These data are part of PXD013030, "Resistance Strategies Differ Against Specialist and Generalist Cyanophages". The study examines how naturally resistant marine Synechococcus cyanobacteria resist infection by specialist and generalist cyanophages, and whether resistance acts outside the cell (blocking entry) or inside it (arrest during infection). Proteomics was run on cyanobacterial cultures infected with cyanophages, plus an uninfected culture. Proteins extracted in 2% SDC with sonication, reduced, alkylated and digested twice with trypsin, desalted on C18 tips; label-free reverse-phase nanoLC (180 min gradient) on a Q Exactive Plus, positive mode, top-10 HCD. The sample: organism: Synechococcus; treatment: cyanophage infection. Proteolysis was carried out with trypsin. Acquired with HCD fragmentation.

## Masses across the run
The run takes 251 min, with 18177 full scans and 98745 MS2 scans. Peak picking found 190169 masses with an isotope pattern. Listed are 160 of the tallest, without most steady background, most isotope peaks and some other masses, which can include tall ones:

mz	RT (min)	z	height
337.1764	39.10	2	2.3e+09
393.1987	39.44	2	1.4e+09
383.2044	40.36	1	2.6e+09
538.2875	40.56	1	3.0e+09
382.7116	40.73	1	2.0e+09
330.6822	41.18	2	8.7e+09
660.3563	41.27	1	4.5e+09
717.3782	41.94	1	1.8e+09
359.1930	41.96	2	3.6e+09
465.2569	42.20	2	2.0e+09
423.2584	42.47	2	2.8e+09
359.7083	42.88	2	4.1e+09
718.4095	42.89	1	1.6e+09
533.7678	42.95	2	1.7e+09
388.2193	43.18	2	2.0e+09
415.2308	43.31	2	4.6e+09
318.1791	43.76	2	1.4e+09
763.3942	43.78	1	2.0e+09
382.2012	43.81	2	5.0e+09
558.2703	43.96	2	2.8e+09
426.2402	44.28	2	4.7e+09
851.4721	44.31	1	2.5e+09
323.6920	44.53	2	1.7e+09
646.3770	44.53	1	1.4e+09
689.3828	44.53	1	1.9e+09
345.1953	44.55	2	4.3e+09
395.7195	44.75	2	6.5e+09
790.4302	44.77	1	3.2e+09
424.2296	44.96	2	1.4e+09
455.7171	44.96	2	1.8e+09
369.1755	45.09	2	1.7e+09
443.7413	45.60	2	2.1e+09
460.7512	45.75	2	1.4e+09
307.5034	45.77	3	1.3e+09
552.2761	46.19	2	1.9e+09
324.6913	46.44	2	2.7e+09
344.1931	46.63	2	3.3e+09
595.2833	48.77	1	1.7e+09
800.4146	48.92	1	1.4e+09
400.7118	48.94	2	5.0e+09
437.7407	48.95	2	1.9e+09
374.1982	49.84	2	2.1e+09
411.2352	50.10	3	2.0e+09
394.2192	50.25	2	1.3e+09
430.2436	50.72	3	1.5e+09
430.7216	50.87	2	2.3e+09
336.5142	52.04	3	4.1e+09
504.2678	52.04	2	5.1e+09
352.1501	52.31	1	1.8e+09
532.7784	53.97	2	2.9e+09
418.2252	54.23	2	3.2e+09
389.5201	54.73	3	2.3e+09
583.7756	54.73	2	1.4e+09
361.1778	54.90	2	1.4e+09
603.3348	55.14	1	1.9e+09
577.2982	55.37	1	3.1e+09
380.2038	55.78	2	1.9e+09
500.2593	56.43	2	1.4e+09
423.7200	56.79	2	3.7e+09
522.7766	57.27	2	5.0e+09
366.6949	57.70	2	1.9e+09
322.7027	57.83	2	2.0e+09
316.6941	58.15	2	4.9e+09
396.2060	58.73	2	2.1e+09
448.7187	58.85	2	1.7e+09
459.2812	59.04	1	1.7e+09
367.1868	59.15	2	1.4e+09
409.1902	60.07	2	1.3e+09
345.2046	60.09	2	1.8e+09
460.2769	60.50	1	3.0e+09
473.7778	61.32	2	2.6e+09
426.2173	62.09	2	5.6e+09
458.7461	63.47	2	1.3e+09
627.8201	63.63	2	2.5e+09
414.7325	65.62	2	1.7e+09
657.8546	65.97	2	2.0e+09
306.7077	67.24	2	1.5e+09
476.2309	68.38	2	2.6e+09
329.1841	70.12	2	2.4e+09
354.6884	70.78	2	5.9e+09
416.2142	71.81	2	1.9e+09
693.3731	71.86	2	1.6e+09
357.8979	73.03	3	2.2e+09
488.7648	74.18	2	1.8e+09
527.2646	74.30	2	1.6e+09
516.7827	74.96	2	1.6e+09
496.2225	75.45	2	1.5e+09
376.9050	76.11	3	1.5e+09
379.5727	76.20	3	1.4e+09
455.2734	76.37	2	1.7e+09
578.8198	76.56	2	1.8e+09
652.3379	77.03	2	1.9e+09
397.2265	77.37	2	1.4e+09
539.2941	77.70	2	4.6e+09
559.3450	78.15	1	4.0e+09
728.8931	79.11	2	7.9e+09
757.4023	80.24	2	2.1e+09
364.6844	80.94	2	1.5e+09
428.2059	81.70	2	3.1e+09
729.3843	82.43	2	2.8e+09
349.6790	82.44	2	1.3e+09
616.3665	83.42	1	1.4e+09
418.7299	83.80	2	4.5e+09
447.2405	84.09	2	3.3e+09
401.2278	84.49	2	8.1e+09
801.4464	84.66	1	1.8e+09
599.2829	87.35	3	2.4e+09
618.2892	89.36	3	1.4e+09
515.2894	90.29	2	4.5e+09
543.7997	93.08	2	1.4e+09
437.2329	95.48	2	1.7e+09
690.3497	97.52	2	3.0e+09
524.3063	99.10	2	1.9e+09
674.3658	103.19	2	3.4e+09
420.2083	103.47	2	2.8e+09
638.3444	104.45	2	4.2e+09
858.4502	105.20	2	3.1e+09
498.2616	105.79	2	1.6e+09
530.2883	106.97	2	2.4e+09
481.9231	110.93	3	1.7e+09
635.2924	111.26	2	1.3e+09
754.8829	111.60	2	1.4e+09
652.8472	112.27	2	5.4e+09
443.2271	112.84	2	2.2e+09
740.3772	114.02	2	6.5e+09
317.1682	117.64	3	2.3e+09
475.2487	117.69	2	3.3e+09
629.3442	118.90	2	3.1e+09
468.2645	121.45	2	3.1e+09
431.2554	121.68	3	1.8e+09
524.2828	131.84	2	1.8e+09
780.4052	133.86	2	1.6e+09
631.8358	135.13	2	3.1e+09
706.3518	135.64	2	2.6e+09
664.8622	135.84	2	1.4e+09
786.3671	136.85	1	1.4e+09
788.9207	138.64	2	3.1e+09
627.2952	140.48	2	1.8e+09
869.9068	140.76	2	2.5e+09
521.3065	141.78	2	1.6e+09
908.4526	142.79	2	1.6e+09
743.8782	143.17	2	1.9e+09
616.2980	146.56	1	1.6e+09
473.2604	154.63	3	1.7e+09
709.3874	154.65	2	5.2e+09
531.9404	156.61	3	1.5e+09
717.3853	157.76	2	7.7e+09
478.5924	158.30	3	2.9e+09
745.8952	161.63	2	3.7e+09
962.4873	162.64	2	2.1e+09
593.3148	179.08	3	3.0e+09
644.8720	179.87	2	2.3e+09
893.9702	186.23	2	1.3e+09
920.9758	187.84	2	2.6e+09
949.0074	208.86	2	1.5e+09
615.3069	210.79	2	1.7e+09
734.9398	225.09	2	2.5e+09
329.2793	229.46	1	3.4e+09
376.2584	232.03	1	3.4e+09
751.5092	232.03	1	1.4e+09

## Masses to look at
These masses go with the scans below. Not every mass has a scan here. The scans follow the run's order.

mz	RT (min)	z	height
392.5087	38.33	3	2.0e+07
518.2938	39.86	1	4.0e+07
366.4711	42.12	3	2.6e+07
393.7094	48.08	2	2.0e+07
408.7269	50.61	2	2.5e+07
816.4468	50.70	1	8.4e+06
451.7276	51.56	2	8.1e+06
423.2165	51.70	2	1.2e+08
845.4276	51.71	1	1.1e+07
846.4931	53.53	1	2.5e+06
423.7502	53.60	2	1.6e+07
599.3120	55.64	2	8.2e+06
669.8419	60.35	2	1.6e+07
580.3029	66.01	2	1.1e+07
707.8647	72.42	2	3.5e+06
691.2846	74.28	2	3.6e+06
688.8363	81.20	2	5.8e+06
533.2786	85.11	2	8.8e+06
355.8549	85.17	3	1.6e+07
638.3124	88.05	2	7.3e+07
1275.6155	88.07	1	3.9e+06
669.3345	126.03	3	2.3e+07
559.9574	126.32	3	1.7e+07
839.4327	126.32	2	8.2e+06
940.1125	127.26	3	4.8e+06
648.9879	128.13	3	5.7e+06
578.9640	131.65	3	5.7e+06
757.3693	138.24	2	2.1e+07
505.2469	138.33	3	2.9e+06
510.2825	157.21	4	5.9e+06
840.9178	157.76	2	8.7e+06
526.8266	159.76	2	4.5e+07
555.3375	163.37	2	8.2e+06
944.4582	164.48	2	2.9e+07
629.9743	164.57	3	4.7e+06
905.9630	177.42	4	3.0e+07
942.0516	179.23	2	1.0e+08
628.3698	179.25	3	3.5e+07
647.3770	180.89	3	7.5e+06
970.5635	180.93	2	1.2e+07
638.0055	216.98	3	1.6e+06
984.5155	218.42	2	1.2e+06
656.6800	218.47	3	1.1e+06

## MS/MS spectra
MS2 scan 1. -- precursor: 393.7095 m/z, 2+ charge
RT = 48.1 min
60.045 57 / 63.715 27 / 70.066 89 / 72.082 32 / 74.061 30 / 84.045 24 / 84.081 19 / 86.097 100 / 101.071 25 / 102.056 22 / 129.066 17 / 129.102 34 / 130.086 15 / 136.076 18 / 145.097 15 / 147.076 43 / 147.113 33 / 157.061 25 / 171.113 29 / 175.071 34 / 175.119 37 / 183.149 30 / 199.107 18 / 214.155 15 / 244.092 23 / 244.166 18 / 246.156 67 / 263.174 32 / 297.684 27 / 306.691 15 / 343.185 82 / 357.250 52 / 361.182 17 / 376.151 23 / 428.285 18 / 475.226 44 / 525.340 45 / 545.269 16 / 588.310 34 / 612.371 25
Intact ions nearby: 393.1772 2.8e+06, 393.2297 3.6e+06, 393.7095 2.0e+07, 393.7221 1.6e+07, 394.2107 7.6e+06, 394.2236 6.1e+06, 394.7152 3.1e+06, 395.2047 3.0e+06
Rank 1: TPLNN(+0.98)AR
Estimated confidence: 0.98
Could also be: n/a
Ions assigned: 175.119 is y1, 246.156 is y2, 361.182 is y3, 475.226 is y4, 588.310 is y5, 343.185 is y6²⁺, 199.107 is b2, 74.061 is a1, 171.113 is a2, 70.066 is P immonium, 86.097 is L/I immonium

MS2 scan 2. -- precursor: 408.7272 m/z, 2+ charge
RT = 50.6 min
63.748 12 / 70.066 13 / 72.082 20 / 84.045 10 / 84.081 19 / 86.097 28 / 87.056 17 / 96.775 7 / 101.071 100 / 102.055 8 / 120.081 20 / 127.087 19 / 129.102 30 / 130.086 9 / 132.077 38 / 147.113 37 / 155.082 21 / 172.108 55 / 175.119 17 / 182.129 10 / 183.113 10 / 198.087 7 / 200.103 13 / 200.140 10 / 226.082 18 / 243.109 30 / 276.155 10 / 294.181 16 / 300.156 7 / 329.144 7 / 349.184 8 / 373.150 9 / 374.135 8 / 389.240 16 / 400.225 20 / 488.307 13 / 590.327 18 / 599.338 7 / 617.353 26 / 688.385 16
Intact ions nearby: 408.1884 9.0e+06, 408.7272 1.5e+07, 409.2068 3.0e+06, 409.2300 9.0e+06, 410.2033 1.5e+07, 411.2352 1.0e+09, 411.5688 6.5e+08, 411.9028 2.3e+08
Rank 1: (+57.02)-AAEVLEK
Estimated confidence: 0.85
Could also be: n/a
Ions assigned: 147.113 is y1, 276.155 is y2, 389.240 is y3, 488.307 is y4, 617.353 is y5, 688.385 is y6, 200.103 is b2, 329.144 is b3, 129.102 is y1-H2O, 130.086 is y1-NH3, 599.338 is y5-H2O, 101.071 is a1, 172.108 is a2, 300.156 is internal AEV, 72.082 is V immonium, 84.045 is E-H2O immonium, 84.081 is K-NH3 immonium, 86.097 is L/I immonium, 102.055 is E immonium

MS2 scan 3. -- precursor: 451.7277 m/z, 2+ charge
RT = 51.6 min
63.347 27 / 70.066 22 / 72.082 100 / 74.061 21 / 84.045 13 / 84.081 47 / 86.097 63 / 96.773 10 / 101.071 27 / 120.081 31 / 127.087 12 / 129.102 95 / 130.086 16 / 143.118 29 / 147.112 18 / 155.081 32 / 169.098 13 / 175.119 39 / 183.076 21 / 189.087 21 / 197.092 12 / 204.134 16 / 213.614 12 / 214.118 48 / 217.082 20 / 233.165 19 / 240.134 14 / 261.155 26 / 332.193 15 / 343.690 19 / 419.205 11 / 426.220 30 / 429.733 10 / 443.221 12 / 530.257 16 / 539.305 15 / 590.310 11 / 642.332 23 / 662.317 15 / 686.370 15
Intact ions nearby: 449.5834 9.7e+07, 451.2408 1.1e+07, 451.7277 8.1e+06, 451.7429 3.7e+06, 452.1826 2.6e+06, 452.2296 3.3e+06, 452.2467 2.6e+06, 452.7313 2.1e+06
Rank 1: SEFIH(+57.02)GR
Estimated confidence: 0.50
Could also be: n/a
Ions assigned: 175.119 is y1, 426.220 is y3, 539.305 is y4, 686.370 is y5, 343.690 is y5²⁺, 217.082 is b2, 189.087 is a2, 84.045 is E-H2O immonium, 86.097 is L/I immonium, 120.081 is F immonium

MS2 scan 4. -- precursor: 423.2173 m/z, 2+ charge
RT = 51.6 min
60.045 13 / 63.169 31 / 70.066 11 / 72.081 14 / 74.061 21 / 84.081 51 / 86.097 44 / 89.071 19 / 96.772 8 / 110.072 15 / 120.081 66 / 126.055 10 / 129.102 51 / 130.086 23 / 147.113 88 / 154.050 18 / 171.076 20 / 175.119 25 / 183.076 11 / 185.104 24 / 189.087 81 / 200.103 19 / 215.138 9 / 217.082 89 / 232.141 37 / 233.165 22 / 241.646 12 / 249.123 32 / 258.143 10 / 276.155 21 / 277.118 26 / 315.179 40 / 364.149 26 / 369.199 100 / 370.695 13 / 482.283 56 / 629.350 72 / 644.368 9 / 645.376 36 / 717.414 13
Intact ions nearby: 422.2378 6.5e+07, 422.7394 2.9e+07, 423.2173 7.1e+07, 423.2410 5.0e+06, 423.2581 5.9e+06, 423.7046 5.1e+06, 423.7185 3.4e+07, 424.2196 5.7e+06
Rank 1: SEFIHGR
Estimated confidence: 0.98
Could also be: n/a
Ions assigned: 175.119 is y1, 232.141 is y2, 369.199 is y3, 482.283 is y4, 241.646 is y4²⁺, 629.350 is y5, 315.179 is y5²⁺, 217.082 is b2, 364.149 is b3, 370.695 is y6-H2O²⁺, 60.045 is a1, 189.087 is a2, 249.123 is internal EF-CO, 277.118 is internal EF, 86.097 is L/I immonium, 110.072 is H immonium, 120.081 is F immonium

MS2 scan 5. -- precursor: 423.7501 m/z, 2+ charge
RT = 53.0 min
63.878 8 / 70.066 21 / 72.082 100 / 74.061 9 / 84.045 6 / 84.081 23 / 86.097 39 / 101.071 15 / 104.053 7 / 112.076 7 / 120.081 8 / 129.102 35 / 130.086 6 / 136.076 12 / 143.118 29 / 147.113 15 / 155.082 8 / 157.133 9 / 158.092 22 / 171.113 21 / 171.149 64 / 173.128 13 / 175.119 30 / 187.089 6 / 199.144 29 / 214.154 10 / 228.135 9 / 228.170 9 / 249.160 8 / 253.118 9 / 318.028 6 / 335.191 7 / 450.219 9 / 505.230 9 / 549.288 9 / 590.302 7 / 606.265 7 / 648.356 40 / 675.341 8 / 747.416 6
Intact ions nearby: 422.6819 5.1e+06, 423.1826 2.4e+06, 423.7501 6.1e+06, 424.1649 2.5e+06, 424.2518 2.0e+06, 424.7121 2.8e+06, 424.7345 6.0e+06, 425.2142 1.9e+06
Rank 1: VVVVDSTK
Estimated confidence: 0.99
Could also be: n/a
Ions assigned: 147.113 is y1, 335.191 is y3, 450.219 is y4, 549.288 is y5, 648.356 is y6, 747.416 is y7, 199.144 is b2, 129.102 is y1-H2O, 130.086 is y1-NH3, 171.149 is a2, 72.082 is V immonium, 74.061 is T immonium, 84.081 is K-NH3 immonium

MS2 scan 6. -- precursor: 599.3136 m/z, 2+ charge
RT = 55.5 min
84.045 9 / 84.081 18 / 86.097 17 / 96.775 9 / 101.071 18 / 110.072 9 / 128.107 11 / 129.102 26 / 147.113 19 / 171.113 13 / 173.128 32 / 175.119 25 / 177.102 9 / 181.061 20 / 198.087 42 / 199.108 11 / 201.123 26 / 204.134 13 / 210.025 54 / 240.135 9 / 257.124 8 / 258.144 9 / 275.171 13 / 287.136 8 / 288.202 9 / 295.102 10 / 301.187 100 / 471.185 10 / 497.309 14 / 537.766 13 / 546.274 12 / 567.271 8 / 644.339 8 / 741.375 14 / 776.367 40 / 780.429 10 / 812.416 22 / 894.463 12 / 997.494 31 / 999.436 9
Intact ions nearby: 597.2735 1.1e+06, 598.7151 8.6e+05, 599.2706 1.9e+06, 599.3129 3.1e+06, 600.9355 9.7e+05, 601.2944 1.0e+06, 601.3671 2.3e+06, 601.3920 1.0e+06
Rank 1: VTGQADEPVPGK
Estimated confidence: 0.90
Could also be: n/a
Ions assigned: 147.113 is y1, 204.134 is y2, 301.187 is y3, 497.309 is y5, 741.375 is y7, 812.416 is y8, 997.494 is y10, 201.123 is b2, 258.144 is b3, 129.102 is y1-H2O, 240.135 is b3-H2O, 173.128 is a2, 257.124 is internal GQA, 287.136 is internal TGQ, 84.045 is E-H2O immonium, 84.081 is K-NH3 immonium, 101.071 is Q immonium

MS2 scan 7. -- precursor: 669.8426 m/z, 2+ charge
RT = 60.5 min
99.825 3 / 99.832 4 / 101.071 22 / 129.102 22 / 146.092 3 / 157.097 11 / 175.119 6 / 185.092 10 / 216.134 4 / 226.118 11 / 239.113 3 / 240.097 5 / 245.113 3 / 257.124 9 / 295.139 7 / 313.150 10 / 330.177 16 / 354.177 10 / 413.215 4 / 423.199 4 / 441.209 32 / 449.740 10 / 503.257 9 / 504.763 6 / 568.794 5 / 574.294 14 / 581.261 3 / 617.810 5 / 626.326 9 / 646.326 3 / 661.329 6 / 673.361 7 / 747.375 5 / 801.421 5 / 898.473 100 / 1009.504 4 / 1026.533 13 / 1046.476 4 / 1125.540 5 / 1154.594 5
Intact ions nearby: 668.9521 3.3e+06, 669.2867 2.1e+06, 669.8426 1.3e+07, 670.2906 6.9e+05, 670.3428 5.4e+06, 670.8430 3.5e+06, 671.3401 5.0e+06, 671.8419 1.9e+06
Rank 1: SPQQPQVAGAAER
Estimated confidence: 0.99
Could also be: n/a
Ions assigned: 175.119 is y1, 503.257 is y5, 574.294 is y6, 673.361 is y7, 801.421 is y8, 898.473 is y9, 449.740 is y9²⁺, 1026.533 is y10, 1154.594 is y11, 626.326 is y12²⁺, 185.092 is b2, 313.150 is b3, 441.209 is b4, 1009.504 is y10-NH3, 504.763 is y10-H2O²⁺, 568.794 is y11-H2O²⁺, 617.810 is y12-NH3²⁺, 295.139 is b3-H2O, 423.199 is b4-H2O, 747.375 is b7-H2O, 157.097 is a2, 413.215 is a4, 661.329 is precursor-NH3²⁺, 226.118 is internal PQ, 257.124 is internal QQ, 354.177 is internal PQQ, 101.071 is Q immonium

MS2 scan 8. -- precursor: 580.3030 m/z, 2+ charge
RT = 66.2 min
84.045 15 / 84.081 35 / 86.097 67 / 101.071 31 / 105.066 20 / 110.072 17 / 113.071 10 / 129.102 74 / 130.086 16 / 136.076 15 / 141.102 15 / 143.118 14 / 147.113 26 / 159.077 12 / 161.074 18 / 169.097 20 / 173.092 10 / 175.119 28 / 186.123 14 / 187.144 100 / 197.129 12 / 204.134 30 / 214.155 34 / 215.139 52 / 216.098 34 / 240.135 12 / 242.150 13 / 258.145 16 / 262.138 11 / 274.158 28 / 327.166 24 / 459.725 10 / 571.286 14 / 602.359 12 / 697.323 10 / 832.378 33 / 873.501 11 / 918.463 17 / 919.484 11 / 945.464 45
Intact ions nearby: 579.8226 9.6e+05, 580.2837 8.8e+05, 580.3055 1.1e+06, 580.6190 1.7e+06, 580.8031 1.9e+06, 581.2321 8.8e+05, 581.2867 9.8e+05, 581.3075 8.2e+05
Rank 1: TLLNQQAEDK
Estimated confidence: 0.90
Could also be: n/a
Ions assigned: 147.113 is y1, 262.138 is y2, 832.378 is y7, 945.464 is y8, 215.139 is b2, 129.102 is y1-H2O, 130.086 is y1-NH3, 197.129 is b2-H2O, 187.144 is a2, 84.045 is E-H2O immonium, 84.081 is K-NH3 immonium, 86.097 is L/I immonium, 101.071 is Q immonium

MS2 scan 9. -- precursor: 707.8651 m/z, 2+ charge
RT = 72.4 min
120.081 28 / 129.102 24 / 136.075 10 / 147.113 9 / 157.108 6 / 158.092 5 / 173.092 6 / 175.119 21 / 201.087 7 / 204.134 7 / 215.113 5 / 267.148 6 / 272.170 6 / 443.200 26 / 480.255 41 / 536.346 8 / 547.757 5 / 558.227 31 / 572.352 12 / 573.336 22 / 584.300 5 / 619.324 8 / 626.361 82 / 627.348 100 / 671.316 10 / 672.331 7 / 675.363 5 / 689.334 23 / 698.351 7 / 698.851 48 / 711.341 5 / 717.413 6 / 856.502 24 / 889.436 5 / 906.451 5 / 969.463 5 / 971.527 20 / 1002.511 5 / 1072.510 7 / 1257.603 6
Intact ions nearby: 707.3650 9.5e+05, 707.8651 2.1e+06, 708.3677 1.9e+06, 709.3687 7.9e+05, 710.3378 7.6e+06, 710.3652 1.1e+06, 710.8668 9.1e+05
Rank 1: RGNDDQALVGGVGR selected as M+1
Estimated confidence: 0.90
Could also be: n/a
Ions assigned: 175.119 is y1, 856.502 is y9, 971.527 is y10, 443.200 is b4, 558.227 is b5, 157.108 is y1-H2O, 158.092 is y1-NH3, 215.113 is y2-NH3, 698.351 is precursor-H2O²⁺, 698.851 is precursor-NH3²⁺

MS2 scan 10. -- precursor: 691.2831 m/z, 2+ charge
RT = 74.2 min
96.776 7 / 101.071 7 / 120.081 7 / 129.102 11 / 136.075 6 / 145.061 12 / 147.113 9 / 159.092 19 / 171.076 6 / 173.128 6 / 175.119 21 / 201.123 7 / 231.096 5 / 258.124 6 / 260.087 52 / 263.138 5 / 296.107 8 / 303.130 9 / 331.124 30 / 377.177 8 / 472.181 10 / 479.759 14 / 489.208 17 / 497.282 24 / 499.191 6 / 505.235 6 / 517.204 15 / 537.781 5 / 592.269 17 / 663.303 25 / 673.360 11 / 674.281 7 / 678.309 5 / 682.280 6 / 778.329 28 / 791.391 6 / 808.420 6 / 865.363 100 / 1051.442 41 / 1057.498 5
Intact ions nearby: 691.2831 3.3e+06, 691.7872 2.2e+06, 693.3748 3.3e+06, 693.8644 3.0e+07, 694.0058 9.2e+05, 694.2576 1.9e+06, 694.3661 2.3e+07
Rank 1: SGDAWSDASQSDR
Estimated confidence: 0.99
Could also be: n/a
Ions assigned: 175.119 is y1, 377.177 is y3, 505.235 is y4, 592.269 is y5, 663.303 is y6, 778.329 is y7, 865.363 is y8, 1051.442 is y9, 145.061 is b2, 260.087 is b3, 331.124 is b4, 517.204 is b5, 499.191 is b5-H2O, 303.130 is a4, 489.208 is a5, 682.280 is precursor-H2O²⁺, 258.124 is internal AW, 101.071 is Q immonium, 159.092 is W immonium

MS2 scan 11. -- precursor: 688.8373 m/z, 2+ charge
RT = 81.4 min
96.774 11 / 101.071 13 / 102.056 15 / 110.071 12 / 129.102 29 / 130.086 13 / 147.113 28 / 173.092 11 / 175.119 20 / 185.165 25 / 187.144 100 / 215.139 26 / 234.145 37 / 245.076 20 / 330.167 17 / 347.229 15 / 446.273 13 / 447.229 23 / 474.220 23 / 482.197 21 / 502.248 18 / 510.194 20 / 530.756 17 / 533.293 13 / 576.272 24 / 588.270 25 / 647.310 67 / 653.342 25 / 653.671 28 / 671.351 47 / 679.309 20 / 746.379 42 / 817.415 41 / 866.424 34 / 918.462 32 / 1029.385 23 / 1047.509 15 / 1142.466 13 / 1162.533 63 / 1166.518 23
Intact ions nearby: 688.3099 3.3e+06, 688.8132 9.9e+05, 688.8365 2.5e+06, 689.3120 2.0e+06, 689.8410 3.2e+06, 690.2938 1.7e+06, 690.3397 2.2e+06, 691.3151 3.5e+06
Rank 1: TIDETAVAEGGSAR
Estimated confidence: 0.99
Could also be: n/a
Ions assigned: 175.119 is y1, 447.229 is y5, 576.272 is y6, 647.310 is y7, 746.379 is y8, 817.415 is y9, 918.462 is y10, 1047.509 is y11, 1162.533 is y12, 215.139 is b2, 330.167 is b3, 187.144 is a2, 173.092 is internal TA, 245.076 is internal DE, 102.056 is E immonium

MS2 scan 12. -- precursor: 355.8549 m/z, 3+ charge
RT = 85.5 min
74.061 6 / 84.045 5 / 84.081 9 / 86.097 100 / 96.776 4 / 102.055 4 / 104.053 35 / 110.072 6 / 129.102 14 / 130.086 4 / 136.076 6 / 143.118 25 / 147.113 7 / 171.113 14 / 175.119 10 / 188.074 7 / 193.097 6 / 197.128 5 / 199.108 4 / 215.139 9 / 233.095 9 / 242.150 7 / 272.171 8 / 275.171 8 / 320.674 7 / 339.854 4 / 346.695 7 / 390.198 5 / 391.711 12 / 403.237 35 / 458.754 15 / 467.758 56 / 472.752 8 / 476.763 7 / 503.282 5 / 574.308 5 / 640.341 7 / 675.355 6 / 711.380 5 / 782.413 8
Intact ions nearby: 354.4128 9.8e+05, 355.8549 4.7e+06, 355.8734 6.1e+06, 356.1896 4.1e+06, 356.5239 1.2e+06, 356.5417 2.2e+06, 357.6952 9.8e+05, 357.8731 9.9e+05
Rank 1: MELTYRPR
Estimated confidence: 0.99
Could also be: n/a
Ions assigned: 175.119 is y1, 272.171 is y2, 346.695 is y5²⁺, 403.237 is y6²⁺, 467.758 is y7²⁺, 574.308 is y4-NH3, 675.355 is y5-NH3, 458.754 is y7-H2O²⁺, 233.095 is a2, 197.128 is internal LT-H2O, 215.139 is internal LT, 74.061 is T immonium, 84.045 is E-H2O immonium, 86.097 is L/I immonium, 102.055 is E immonium, 104.053 is M immonium, 136.076 is Y immonium

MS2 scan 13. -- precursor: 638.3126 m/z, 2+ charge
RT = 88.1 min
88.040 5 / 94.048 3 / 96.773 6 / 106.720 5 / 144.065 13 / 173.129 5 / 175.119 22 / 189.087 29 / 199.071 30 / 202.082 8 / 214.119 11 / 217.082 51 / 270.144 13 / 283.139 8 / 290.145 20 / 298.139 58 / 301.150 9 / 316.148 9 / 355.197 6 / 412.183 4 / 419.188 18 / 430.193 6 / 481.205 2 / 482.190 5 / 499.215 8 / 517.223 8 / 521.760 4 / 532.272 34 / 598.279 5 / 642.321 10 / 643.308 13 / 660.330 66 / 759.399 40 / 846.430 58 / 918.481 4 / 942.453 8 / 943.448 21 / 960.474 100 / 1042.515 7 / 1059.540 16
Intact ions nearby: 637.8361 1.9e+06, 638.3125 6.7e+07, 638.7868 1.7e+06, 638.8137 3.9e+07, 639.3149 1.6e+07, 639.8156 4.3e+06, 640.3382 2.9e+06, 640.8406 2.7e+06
Rank 1: DTVNSVQLEDR
Estimated confidence: 0.99
Could also be: n/a
Ions assigned: 175.119 is y1, 290.145 is y2, 419.188 is y3, 532.272 is y4, 660.330 is y5, 759.399 is y6, 846.430 is y7, 960.474 is y8, 1059.540 is y9, 217.082 is b2, 316.148 is b3, 430.193 is b4, 517.223 is b5, 642.321 is y5-H2O, 643.308 is y5-NH3, 943.448 is y8-NH3, 1042.515 is y9-NH3, 521.760 is y9-NH3²⁺, 199.071 is b2-H2O, 298.139 is b3-H2O, 412.183 is b4-H2O, 499.215 is b5-H2O, 598.279 is b6-H2O, 88.040 is a1, 189.087 is a2, 202.082 is internal NS, 214.119 is internal VN, 283.139 is internal VNS-H2O, 301.150 is internal VNS

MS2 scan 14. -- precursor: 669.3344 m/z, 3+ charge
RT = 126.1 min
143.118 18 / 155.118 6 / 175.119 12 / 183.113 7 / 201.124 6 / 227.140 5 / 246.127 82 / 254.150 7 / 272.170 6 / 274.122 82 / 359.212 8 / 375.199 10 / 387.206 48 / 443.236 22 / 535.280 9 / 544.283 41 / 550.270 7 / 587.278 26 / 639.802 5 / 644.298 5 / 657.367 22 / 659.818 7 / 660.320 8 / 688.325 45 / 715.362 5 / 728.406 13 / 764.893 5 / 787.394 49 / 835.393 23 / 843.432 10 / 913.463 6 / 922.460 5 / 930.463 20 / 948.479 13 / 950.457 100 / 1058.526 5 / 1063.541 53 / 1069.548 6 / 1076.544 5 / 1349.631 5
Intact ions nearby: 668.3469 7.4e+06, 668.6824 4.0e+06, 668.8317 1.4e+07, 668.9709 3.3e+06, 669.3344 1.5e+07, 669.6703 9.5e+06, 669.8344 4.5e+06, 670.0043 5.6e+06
Rank 1: YGTDRLEIQSDALTGNPR
Estimated confidence: 0.99
Could also be: n/a
Ions assigned: 175.119 is y1, 272.170 is y2, 443.236 is y4, 544.283 is y5, 657.367 is y6, 728.406 is y7, 843.432 is y8, 930.463 is y9, 1058.526 is y10, 835.393 is b7, 948.479 is b8, 1076.544 is b9, 639.802 is b11²⁺, 1349.631 is b12, 913.463 is y17-NH3²⁺

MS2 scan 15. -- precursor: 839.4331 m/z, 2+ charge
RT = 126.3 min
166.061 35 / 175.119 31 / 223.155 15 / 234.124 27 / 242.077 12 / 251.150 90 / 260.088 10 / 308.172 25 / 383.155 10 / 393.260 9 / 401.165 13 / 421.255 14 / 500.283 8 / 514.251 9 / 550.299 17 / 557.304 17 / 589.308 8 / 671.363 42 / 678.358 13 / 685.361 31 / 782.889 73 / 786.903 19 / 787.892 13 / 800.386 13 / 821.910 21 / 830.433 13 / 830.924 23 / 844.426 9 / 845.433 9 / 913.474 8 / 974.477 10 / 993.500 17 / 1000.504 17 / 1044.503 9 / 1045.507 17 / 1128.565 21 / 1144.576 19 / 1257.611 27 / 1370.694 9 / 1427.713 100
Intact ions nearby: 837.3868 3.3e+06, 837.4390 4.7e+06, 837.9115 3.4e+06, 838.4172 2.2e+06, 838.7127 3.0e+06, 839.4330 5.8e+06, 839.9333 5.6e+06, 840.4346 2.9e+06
Rank 1: IHGLEQSLDQGPLDR
Estimated confidence: 0.99
Could also be: n/a
Ions assigned: 175.119 is y1, 500.283 is y4, 557.304 is y5, 685.361 is y6, 800.386 is y7, 913.474 is y8, 1000.504 is y9, 1128.565 is y10, 1257.611 is y11, 1370.694 is y12, 1427.713 is y13, 782.889 is y14²⁺, 251.150 is b2, 308.172 is b3, 421.255 is b4, 550.299 is b5, 678.358 is b6, 993.500 is b9, 223.155 is a2, 393.260 is a4, 830.433 is precursor-H2O²⁺, 830.924 is precursor-NH3²⁺

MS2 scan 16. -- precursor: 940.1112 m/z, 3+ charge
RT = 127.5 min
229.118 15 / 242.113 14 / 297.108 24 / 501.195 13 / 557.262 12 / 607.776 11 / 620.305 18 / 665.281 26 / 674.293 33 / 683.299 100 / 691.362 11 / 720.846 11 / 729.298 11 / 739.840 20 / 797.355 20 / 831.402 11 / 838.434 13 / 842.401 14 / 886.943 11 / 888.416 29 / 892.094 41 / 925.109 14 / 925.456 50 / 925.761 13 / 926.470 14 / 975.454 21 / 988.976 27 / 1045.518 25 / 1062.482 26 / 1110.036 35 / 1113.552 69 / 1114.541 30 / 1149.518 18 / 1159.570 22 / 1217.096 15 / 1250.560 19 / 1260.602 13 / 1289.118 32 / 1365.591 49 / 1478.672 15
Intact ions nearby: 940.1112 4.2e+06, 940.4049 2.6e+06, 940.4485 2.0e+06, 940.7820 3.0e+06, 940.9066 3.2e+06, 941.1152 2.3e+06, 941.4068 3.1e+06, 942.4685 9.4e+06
Rank 1: (+57.02)-SPGSDVELSETTTESKPSSPQDLVDR
Estimated confidence: 0.30
Could also be: n/a
Ions assigned: 1113.552 is y10, 988.976 is y18²⁺, 1045.518 is y19²⁺, 1110.036 is y20²⁺, 1159.570 is y21²⁺, 1217.096 is y22²⁺, 1260.602 is y23²⁺, 1289.118 is y24²⁺, 892.094 is y25³⁺, 242.113 is b2, 501.195 is b5, 729.298 is b7, 842.401 is b8, 720.846 is y13-NH3²⁺

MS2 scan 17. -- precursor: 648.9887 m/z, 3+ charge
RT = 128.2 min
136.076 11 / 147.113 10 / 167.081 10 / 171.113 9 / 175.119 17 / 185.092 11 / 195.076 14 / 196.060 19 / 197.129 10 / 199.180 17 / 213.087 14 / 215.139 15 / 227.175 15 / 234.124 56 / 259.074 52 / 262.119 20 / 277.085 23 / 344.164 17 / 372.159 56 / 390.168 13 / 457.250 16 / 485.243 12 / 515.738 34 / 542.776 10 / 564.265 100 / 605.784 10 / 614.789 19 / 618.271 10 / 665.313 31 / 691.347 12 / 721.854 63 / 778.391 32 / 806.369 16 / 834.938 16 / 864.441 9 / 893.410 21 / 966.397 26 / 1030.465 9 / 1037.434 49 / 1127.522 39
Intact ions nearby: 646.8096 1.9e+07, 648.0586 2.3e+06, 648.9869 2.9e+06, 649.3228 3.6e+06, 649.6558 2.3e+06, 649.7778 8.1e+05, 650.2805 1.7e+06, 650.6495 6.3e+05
Rank 1: EM(+15.99)LIITTPHDQEAFQR
Estimated confidence: 0.99
Could also be: n/a
Ions assigned: 175.119 is y1, 778.391 is y6, 893.410 is y7, 1030.465 is y8, 515.738 is y8²⁺, 1127.522 is y9, 564.265 is y9²⁺, 614.789 is y10²⁺, 665.313 is y11²⁺, 721.854 is y12²⁺, 834.938 is y14²⁺, 277.085 is b2, 390.168 is b3, 605.784 is y10-H2O²⁺, 213.087 is b2-CH4SO, 259.074 is b2-H2O, 372.159 is b3-H2O, 485.243 is b4-H2O, 197.129 is internal IT-H2O, 199.180 is internal LI-CO, 215.139 is internal IT, 227.175 is internal LI

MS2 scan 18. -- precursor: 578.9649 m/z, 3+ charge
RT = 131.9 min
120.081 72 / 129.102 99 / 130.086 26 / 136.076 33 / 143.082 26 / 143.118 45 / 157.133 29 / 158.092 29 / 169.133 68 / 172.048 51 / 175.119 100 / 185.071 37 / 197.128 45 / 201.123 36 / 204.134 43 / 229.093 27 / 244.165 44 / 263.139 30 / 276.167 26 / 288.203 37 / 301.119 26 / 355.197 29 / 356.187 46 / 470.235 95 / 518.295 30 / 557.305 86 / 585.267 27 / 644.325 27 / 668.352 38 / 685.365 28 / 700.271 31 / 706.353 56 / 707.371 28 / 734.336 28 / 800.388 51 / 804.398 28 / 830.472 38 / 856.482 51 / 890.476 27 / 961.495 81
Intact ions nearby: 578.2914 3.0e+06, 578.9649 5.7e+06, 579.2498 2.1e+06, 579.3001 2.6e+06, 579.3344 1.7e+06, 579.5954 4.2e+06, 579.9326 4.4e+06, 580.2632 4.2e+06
Rank 1: (+57.02)-IHGLEQSLDQGPLDR
Estimated confidence: 0.25
Could also be: IH(+57.02)GLEQSLDQGPLDR (0.10)
The site of the modification is ambiguous.
Ions assigned (top candidate): 175.119 is y1, 557.305 is y5, 685.365 is y6, 800.388 is y7, 158.092 is y1-NH3, 804.398 is b7-H2O, 143.118 is a1

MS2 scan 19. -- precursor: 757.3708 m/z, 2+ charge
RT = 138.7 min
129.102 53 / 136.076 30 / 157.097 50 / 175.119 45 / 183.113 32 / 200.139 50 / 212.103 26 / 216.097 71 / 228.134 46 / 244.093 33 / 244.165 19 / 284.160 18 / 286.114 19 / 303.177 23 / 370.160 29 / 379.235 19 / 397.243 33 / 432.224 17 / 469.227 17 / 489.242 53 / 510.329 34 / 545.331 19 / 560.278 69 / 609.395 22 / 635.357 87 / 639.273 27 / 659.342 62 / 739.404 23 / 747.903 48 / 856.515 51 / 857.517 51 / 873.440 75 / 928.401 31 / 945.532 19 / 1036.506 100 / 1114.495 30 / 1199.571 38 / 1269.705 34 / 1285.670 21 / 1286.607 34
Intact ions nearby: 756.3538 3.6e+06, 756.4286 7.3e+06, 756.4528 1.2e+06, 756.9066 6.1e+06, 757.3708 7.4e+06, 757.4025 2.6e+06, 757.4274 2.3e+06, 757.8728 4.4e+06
Rank 1: GVASYYDVVAGEQR
Estimated confidence: 0.99
Could also be: n/a
Ions assigned: 175.119 is y1, 303.177 is y2, 432.224 is y3, 489.242 is y4, 560.278 is y5, 659.342 is y6, 873.440 is y8, 1036.506 is y9, 1199.571 is y10, 1286.607 is y11, 157.097 is b2, 228.134 is b3, 129.102 is a2, 200.139 is a3, 136.076 is Y immonium

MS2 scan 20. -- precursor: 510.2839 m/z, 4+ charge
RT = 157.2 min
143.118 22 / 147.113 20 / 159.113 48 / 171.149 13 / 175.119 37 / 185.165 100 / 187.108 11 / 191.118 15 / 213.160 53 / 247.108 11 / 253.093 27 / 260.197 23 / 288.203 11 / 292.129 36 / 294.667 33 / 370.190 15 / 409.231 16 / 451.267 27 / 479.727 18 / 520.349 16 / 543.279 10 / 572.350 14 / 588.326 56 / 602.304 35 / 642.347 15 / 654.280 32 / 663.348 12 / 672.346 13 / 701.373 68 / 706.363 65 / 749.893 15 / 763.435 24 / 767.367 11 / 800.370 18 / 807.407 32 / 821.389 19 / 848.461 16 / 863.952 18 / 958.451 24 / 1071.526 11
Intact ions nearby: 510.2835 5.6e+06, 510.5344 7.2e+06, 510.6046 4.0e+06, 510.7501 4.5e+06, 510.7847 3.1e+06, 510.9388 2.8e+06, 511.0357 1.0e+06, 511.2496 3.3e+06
Rank 1: IVVLDTNVLLHDPEAPHR
Estimated confidence: 0.99
Could also be: n/a
Ions assigned: 175.119 is y1, 409.231 is y3, 706.363 is y6, 821.389 is y7, 958.451 is y8, 479.727 is y8²⁺, 1071.526 is y9, 642.347 is y11²⁺, 749.893 is y13²⁺, 807.407 is y14²⁺, 863.952 is y15²⁺, 213.160 is b2, 185.165 is a2

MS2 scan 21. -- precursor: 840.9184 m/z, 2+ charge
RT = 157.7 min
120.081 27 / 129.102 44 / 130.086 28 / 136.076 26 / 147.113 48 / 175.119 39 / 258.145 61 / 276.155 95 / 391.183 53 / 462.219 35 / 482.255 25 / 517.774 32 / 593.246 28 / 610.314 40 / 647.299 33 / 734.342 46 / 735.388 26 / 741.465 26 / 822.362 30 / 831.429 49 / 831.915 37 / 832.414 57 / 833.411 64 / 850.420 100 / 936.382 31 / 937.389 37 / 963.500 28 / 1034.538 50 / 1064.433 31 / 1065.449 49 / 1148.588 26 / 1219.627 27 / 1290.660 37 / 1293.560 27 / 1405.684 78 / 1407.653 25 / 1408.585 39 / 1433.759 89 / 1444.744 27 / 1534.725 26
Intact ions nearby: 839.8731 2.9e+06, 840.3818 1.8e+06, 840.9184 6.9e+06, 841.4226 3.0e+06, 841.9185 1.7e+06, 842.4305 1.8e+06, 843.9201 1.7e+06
Rank 1: not identified

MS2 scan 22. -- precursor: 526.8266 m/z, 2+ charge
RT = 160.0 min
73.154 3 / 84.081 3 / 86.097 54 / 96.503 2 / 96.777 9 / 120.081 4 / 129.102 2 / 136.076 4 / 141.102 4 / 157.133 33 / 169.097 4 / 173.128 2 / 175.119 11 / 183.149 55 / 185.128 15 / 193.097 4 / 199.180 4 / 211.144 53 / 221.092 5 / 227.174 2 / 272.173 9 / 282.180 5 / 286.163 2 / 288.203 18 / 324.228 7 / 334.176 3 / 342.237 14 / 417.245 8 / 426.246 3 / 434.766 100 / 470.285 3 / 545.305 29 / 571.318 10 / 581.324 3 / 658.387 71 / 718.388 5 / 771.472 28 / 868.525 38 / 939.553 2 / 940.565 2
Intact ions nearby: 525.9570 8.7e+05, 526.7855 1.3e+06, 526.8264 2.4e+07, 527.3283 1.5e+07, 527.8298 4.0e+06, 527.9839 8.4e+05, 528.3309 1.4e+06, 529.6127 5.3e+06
Rank 1: LAPLLQELR
Estimated confidence: 0.99
Could also be: n/a
Ions assigned: 175.119 is y1, 288.203 is y2, 417.245 is y3, 545.305 is y4, 658.387 is y5, 771.472 is y6, 868.525 is y7, 434.766 is y7²⁺, 939.553 is y8, 470.285 is y8²⁺, 185.128 is b2, 282.180 is b3, 157.133 is a2, 141.102 is internal AP-CO, 169.097 is internal AP, 183.149 is internal PL-CO, 199.180 is internal LL-CO, 211.144 is internal PL, 227.174 is internal LL, 324.228 is internal PLL, 581.324 is internal PLLQE, 86.097 is L/I immonium, 940.565 is y8+i

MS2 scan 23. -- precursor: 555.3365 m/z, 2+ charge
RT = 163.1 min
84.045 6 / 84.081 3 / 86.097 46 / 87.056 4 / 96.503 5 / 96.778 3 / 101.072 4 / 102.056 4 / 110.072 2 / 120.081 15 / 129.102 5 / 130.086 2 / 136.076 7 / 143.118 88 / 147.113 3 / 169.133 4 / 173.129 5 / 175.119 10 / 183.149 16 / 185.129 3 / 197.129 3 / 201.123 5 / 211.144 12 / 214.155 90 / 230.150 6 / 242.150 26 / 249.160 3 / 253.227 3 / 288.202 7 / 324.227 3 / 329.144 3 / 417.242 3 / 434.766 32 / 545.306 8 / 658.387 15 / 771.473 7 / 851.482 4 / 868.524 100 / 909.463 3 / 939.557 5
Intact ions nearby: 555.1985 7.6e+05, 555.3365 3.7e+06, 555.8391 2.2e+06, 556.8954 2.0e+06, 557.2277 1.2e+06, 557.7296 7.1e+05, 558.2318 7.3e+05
Relative to scan 22, the neutral mass is about 57.02 Da heavier. Recurring here: that scan's y2, y3, y4, y5, y6, y7, y7²⁺ and y8. Moved by the same mass: scan 22's b2 to 242.150.
Rank 1: (+57.02)-LAPLLQELR
Estimated confidence: 0.85
Could also be: n/a
Ions assigned: 175.119 is y1, 288.202 is y2, 417.242 is y3, 545.306 is y4, 658.387 is y5, 771.473 is y6, 868.524 is y7, 434.766 is y7²⁺, 939.557 is y8, 242.150 is b2, 143.118 is a1, 214.155 is a2, 183.149 is internal PL-CO, 211.144 is internal PL, 324.227 is internal PLL, 84.045 is E-H2O immonium, 86.097 is L/I immonium, 101.072 is Q immonium, 102.056 is E immonium

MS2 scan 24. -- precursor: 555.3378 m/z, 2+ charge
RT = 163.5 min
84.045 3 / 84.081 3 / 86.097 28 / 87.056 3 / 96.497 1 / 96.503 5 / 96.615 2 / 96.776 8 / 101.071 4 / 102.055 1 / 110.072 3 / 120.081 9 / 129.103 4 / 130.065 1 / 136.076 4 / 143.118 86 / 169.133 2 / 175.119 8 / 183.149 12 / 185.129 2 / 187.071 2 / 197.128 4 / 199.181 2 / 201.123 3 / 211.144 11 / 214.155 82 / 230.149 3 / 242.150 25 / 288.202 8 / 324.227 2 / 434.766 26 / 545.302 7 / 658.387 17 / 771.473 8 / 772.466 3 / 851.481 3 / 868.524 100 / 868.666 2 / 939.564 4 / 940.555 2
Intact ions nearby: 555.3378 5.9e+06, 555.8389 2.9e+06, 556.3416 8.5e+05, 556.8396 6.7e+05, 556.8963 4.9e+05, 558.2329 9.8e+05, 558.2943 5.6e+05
Same precursor as scan 23 and at about the same time. Recurring here: that scan's y1, y2, y4, y5, y6, y7, y7²⁺ and y8.
Rank 1: (+57.02)-LAPLLQELR
Estimated confidence: 0.85
Could also be: n/a
Ions assigned: 175.119 is y1, 288.202 is y2, 545.302 is y4, 658.387 is y5, 771.473 is y6, 868.524 is y7, 434.766 is y7²⁺, 939.564 is y8, 242.150 is b2, 143.118 is a1, 214.155 is a2, 183.149 is internal PL-CO, 211.144 is internal PL, 324.227 is internal PLL, 84.045 is E-H2O immonium, 86.097 is L/I immonium, 101.071 is Q immonium, 102.055 is E immonium

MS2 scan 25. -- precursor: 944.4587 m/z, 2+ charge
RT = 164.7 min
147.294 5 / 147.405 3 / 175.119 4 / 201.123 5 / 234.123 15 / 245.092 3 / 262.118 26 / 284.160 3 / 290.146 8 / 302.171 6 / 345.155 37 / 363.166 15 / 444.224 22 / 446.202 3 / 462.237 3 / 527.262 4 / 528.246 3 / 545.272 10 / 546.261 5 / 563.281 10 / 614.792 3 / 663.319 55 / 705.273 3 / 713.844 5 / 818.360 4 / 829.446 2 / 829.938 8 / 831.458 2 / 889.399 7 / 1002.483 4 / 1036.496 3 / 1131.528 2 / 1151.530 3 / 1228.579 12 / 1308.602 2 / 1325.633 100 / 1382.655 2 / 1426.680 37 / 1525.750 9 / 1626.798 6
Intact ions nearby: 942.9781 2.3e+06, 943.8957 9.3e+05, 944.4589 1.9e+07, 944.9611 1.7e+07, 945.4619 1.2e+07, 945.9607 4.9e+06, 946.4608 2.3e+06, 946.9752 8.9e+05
Rank 1: NFTVTPPEIALNEGDDR
Estimated confidence: 0.99
Could also be: n/a
Ions assigned: 175.119 is y1, 290.146 is y2, 705.273 is y6, 818.360 is y7, 889.399 is y8, 1002.483 is y9, 1131.528 is y10, 1228.579 is y11, 614.792 is y11²⁺, 1325.633 is y12, 663.319 is y12²⁺, 1426.680 is y13, 713.844 is y13²⁺, 1525.750 is y14, 1626.798 is y15, 262.118 is b2, 363.166 is b3, 462.237 is b4, 563.281 is b5, 1308.602 is y12-NH3, 245.092 is b2-NH3, 345.155 is b3-H2O, 444.224 is b4-H2O, 545.272 is b5-H2O, 234.123 is a2, 201.123 is internal TV, 284.160 is internal TVT-H2O, 302.171 is internal TVT

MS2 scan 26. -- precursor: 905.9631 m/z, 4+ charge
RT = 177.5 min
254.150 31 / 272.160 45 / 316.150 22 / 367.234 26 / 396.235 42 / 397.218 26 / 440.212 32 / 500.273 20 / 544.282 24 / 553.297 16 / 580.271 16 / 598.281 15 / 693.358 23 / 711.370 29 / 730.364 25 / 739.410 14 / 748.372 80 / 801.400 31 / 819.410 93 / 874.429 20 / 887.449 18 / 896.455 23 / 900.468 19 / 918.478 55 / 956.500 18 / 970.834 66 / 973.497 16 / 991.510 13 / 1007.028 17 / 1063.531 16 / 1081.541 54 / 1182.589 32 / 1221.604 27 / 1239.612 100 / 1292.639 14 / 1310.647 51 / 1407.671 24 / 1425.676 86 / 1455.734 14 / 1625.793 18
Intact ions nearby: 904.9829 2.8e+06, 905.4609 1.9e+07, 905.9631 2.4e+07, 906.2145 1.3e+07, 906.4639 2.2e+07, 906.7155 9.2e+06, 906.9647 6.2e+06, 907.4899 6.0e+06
Rank 1: no peptide assigned

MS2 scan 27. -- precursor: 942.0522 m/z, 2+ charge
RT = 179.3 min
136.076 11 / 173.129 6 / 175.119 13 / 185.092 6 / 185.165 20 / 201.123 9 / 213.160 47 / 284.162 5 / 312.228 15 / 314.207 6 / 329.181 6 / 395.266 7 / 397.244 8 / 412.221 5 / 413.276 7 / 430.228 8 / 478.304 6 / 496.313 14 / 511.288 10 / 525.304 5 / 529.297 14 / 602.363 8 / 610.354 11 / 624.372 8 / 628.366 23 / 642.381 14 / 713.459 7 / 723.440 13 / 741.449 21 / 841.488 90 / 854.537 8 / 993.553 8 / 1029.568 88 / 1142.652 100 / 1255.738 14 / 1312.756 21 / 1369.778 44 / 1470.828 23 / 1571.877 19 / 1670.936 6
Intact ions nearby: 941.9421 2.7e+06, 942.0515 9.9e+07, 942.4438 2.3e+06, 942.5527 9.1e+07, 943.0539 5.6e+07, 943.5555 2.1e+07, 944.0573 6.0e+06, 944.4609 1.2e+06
Rank 1: VIVTTGGILSTPAASNLIR
Estimated confidence: 0.99
Could also be: n/a
Ions assigned: 175.119 is y1, 602.363 is y5, 841.488 is y8, 1029.568 is y10, 1142.652 is y11, 1255.738 is y12, 1312.756 is y13, 1369.778 is y14, 1470.828 is y15, 1571.877 is y16, 1670.936 is y17, 213.160 is b2, 312.228 is b3, 413.276 is b4, 628.366 is b7, 741.449 is b8, 854.537 is b9, 395.266 is b4-H2O, 496.313 is b5-H2O, 610.354 is b7-H2O, 723.440 is b8-H2O, 185.165 is a2, 713.459 is a8, 173.129 is internal VT-CO, 201.123 is internal VT, 314.207 is internal IVT, 329.181 is internal TGGI

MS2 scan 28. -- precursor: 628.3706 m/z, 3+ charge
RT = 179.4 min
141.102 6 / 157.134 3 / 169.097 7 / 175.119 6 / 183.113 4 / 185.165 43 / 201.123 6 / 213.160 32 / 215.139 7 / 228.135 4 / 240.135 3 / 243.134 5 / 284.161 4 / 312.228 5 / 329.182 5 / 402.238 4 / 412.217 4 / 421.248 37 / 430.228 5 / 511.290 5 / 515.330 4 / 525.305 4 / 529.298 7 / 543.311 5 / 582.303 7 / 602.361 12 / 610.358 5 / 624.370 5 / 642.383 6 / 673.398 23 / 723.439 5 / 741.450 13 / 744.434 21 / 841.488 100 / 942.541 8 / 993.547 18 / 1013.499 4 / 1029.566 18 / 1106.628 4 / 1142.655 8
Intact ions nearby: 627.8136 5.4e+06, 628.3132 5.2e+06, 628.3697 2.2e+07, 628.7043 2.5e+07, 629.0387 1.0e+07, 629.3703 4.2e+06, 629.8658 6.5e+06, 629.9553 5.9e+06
The same neutral mass as scan 27, at another charge and at about the same time. Shared peaks include scan 27's b2, b3, b8, y1, y5, y8, y10 and y11.
Rank 1: VIVTTGGILSTPAASNLIR
Estimated confidence: 0.99
Could also be: n/a
Ions assigned: 175.119 is y1, 515.330 is y4, 602.361 is y5, 673.398 is y6, 744.434 is y7, 841.488 is y8, 421.248 is y8²⁺, 942.541 is y9, 1029.566 is y10, 1142.655 is y11, 213.160 is b2, 312.228 is b3, 741.450 is b8, 610.358 is b7-H2O, 723.439 is b8-H2O, 185.165 is a2, 141.102 is internal PA-CO, 169.097 is internal PA, 183.113 is internal VT-H2O, 201.123 is internal VT, 228.135 is internal NL, 240.135 is internal PAA, 329.182 is internal TGGI

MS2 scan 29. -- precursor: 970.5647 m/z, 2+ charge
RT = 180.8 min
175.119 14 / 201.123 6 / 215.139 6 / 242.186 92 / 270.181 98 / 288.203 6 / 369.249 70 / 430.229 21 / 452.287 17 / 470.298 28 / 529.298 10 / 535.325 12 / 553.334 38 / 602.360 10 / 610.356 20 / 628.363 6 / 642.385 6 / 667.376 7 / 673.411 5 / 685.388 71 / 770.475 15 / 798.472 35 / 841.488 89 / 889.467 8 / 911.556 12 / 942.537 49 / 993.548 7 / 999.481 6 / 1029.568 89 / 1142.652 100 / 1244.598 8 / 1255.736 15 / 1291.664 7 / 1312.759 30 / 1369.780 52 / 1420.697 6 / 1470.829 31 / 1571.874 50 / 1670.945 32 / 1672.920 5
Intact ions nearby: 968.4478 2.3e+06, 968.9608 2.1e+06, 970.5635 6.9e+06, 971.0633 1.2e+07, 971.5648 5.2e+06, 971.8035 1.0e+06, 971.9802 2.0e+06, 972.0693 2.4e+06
Relative to scan 28, the neutral mass is about 57.02 Da heavier. Recurring here: scan 28's y1, y5, y8, y9, y10 and y11. Shifted by that mass: that scan's b2 to 270.181, b3 to 369.249, b8 to 798.472.
Rank 1: (+57.02)-VIVTTGGILSTPAASNLIR
Estimated confidence: 0.65
Could also be: n/a
Ions assigned: 175.119 is y1, 288.203 is y2, 602.360 is y5, 841.488 is y8, 942.537 is y9, 1029.568 is y10, 1142.652 is y11, 1255.736 is y12, 1312.759 is y13, 1369.780 is y14, 1470.829 is y15, 1571.874 is y16, 1670.945 is y17, 270.181 is b2, 369.249 is b3, 470.298 is b4, 628.363 is b6, 685.388 is b7, 798.472 is b8, 911.556 is b9, 452.287 is b4-H2O, 553.334 is b5-H2O, 610.356 is b6-H2O, 667.376 is b7-H2O, 242.186 is a2, 770.475 is a8, 201.123 is internal VT

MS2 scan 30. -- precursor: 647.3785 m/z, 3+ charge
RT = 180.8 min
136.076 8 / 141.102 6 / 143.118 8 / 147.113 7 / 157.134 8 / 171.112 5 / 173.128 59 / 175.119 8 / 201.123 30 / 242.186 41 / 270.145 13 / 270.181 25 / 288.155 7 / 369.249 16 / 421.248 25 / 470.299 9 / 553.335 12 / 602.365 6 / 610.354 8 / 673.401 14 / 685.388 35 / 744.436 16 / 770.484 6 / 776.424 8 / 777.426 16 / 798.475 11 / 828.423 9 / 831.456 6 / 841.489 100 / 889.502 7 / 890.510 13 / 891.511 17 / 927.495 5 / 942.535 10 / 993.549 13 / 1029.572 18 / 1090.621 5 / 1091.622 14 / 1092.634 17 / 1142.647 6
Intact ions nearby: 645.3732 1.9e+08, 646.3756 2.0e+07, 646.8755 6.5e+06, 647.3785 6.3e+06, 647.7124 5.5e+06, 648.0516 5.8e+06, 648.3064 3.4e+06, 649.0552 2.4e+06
Relative to scan 28, the neutral mass is about 57.02 Da heavier. Recurring here: that scan's y5, y6, y7, y8, y8²⁺, y9, y10 and y11. Moved by the same mass: that scan's b2 to 270.181, b3 to 369.249, b8 to 798.475.
Rank 1: (+57.02)-VIVTTGGILSTPAASNLIR
Estimated confidence: 0.75
Could also be: n/a
Ions assigned: 175.119 is y1, 602.365 is y5, 673.401 is y6, 744.436 is y7, 841.489 is y8, 421.248 is y8²⁺, 942.535 is y9, 1029.572 is y10, 1142.647 is y11, 270.181 is b2, 369.249 is b3, 470.299 is b4, 685.388 is b7, 798.475 is b8, 553.335 is b5-H2O, 610.354 is b6-H2O, 242.186 is a2, 143.118 is internal GI-CO, 171.112 is internal GI, 173.128 is internal VT-CO, 201.123 is internal VT, 270.145 is internal TPA

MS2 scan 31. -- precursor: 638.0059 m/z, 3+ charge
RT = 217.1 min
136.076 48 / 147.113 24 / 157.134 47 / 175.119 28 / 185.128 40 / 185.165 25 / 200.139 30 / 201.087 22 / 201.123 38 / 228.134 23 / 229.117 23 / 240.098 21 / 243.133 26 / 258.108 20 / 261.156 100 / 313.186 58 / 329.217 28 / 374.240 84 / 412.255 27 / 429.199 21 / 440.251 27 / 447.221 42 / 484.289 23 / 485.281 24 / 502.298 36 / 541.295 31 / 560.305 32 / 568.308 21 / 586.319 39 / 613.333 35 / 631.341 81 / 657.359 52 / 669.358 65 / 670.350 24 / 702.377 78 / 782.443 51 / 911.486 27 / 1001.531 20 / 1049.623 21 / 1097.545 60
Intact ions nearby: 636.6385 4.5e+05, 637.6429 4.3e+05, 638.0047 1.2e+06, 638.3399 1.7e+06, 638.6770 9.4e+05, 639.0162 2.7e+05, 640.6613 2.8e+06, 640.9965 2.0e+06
Rank 1: QHVHPVGRALN(+0.98)AEDLVR
Estimated confidence: 0.75
Could also be: n/a
Ions assigned: 175.119 is y1, 502.298 is y4, 631.341 is y5, 702.377 is y6, 1001.531 is y9, 657.359 is y12²⁺, 484.289 is y4-H2O, 613.333 is y5-H2O, 429.199 is internal LN(+0.98)AE

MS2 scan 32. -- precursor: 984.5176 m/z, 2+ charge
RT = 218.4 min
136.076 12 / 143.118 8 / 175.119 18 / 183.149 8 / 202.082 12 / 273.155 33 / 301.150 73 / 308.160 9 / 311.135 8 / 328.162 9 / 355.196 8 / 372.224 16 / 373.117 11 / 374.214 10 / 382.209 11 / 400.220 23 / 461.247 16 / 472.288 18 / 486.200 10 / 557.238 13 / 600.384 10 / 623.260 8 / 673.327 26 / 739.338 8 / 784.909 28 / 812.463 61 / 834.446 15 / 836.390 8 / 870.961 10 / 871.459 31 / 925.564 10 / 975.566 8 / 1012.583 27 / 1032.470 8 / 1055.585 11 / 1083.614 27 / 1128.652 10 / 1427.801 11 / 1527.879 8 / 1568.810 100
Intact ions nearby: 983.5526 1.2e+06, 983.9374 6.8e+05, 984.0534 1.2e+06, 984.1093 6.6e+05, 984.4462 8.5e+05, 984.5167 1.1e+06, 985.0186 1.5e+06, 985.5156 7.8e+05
Rank 1: SGGVVPDC(+57.02)LASLPDLLAQR
Estimated confidence: 0.99
Could also be: n/a
Ions assigned: 175.119 is y1, 374.214 is y3, 600.384 is y5, 812.463 is y7, 1012.583 is y9, 1083.614 is y10, 1568.810 is y14, 784.909 is y14²⁺, 834.446 is y15²⁺, 202.082 is b3, 301.150 is b4, 400.220 is b5, 382.209 is b5-H2O, 273.155 is a4, 372.224 is a5, 373.117 is internal PDC(+57.02), 486.200 is internal PDC(+57.02)L, 557.238 is internal PDC(+57.02)LA

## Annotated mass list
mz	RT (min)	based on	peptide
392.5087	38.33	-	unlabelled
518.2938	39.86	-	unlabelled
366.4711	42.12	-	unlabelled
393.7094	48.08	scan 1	TPLNN(+0.98)AR
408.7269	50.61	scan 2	(+57.02)-AAEVLEK
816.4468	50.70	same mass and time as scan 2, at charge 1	(+57.02)-AAEVLEK
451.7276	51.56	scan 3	SEFIH(+57.02)GR (uncertain)
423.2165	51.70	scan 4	SEFIHGR
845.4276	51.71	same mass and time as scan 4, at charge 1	SEFIHGR
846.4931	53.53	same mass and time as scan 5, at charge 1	VVVVDSTK
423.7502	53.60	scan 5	VVVVDSTK
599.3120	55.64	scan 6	VTGQADEPVPGK
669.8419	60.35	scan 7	SPQQPQVAGAAER
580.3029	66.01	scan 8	TLLNQQAEDK
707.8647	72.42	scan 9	RGNDDQALVGGVGR selected as M+1
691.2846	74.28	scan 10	SGDAWSDASQSDR
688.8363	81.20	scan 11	TIDETAVAEGGSAR
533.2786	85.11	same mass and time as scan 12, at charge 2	MELTYRPR
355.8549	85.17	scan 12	MELTYRPR
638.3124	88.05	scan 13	DTVNSVQLEDR
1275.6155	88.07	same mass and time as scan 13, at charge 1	DTVNSVQLEDR
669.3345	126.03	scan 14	YGTDRLEIQSDALTGNPR
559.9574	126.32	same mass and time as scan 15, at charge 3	IHGLEQSLDQGPLDR
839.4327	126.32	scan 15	IHGLEQSLDQGPLDR
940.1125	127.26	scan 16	(+57.02)-SPGSDVELSETTTESKPSSPQDLVDR (only a guess)
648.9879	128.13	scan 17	EM(+15.99)LIITTPHDQEAFQR
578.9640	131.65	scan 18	(+57.02)-IHGLEQSLDQGPLDR (only a guess)
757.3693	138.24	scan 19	GVASYYDVVAGEQR
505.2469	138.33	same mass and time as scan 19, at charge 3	GVASYYDVVAGEQR
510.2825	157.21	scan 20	IVVLDTNVLLHDPEAPHR
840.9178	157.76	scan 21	unlabelled
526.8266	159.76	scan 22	LAPLLQELR
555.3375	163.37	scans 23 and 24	(+57.02)-LAPLLQELR
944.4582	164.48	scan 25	NFTVTPPEIALNEGDDR
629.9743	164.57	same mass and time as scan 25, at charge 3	NFTVTPPEIALNEGDDR
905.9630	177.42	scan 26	unlabelled
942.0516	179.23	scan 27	VIVTTGGILSTPAASNLIR
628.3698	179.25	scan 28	VIVTTGGILSTPAASNLIR
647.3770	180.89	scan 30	(+57.02)-VIVTTGGILSTPAASNLIR (uncertain)
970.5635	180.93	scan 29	(+57.02)-VIVTTGGILSTPAASNLIR (uncertain)
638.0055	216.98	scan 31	QHVHPVGRALN(+0.98)AEDLVR (uncertain)
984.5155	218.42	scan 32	SGGVVPDC(+57.02)LASLPDLLAQR
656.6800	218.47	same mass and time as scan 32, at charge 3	SGGVVPDC(+57.02)LASLPDLLAQR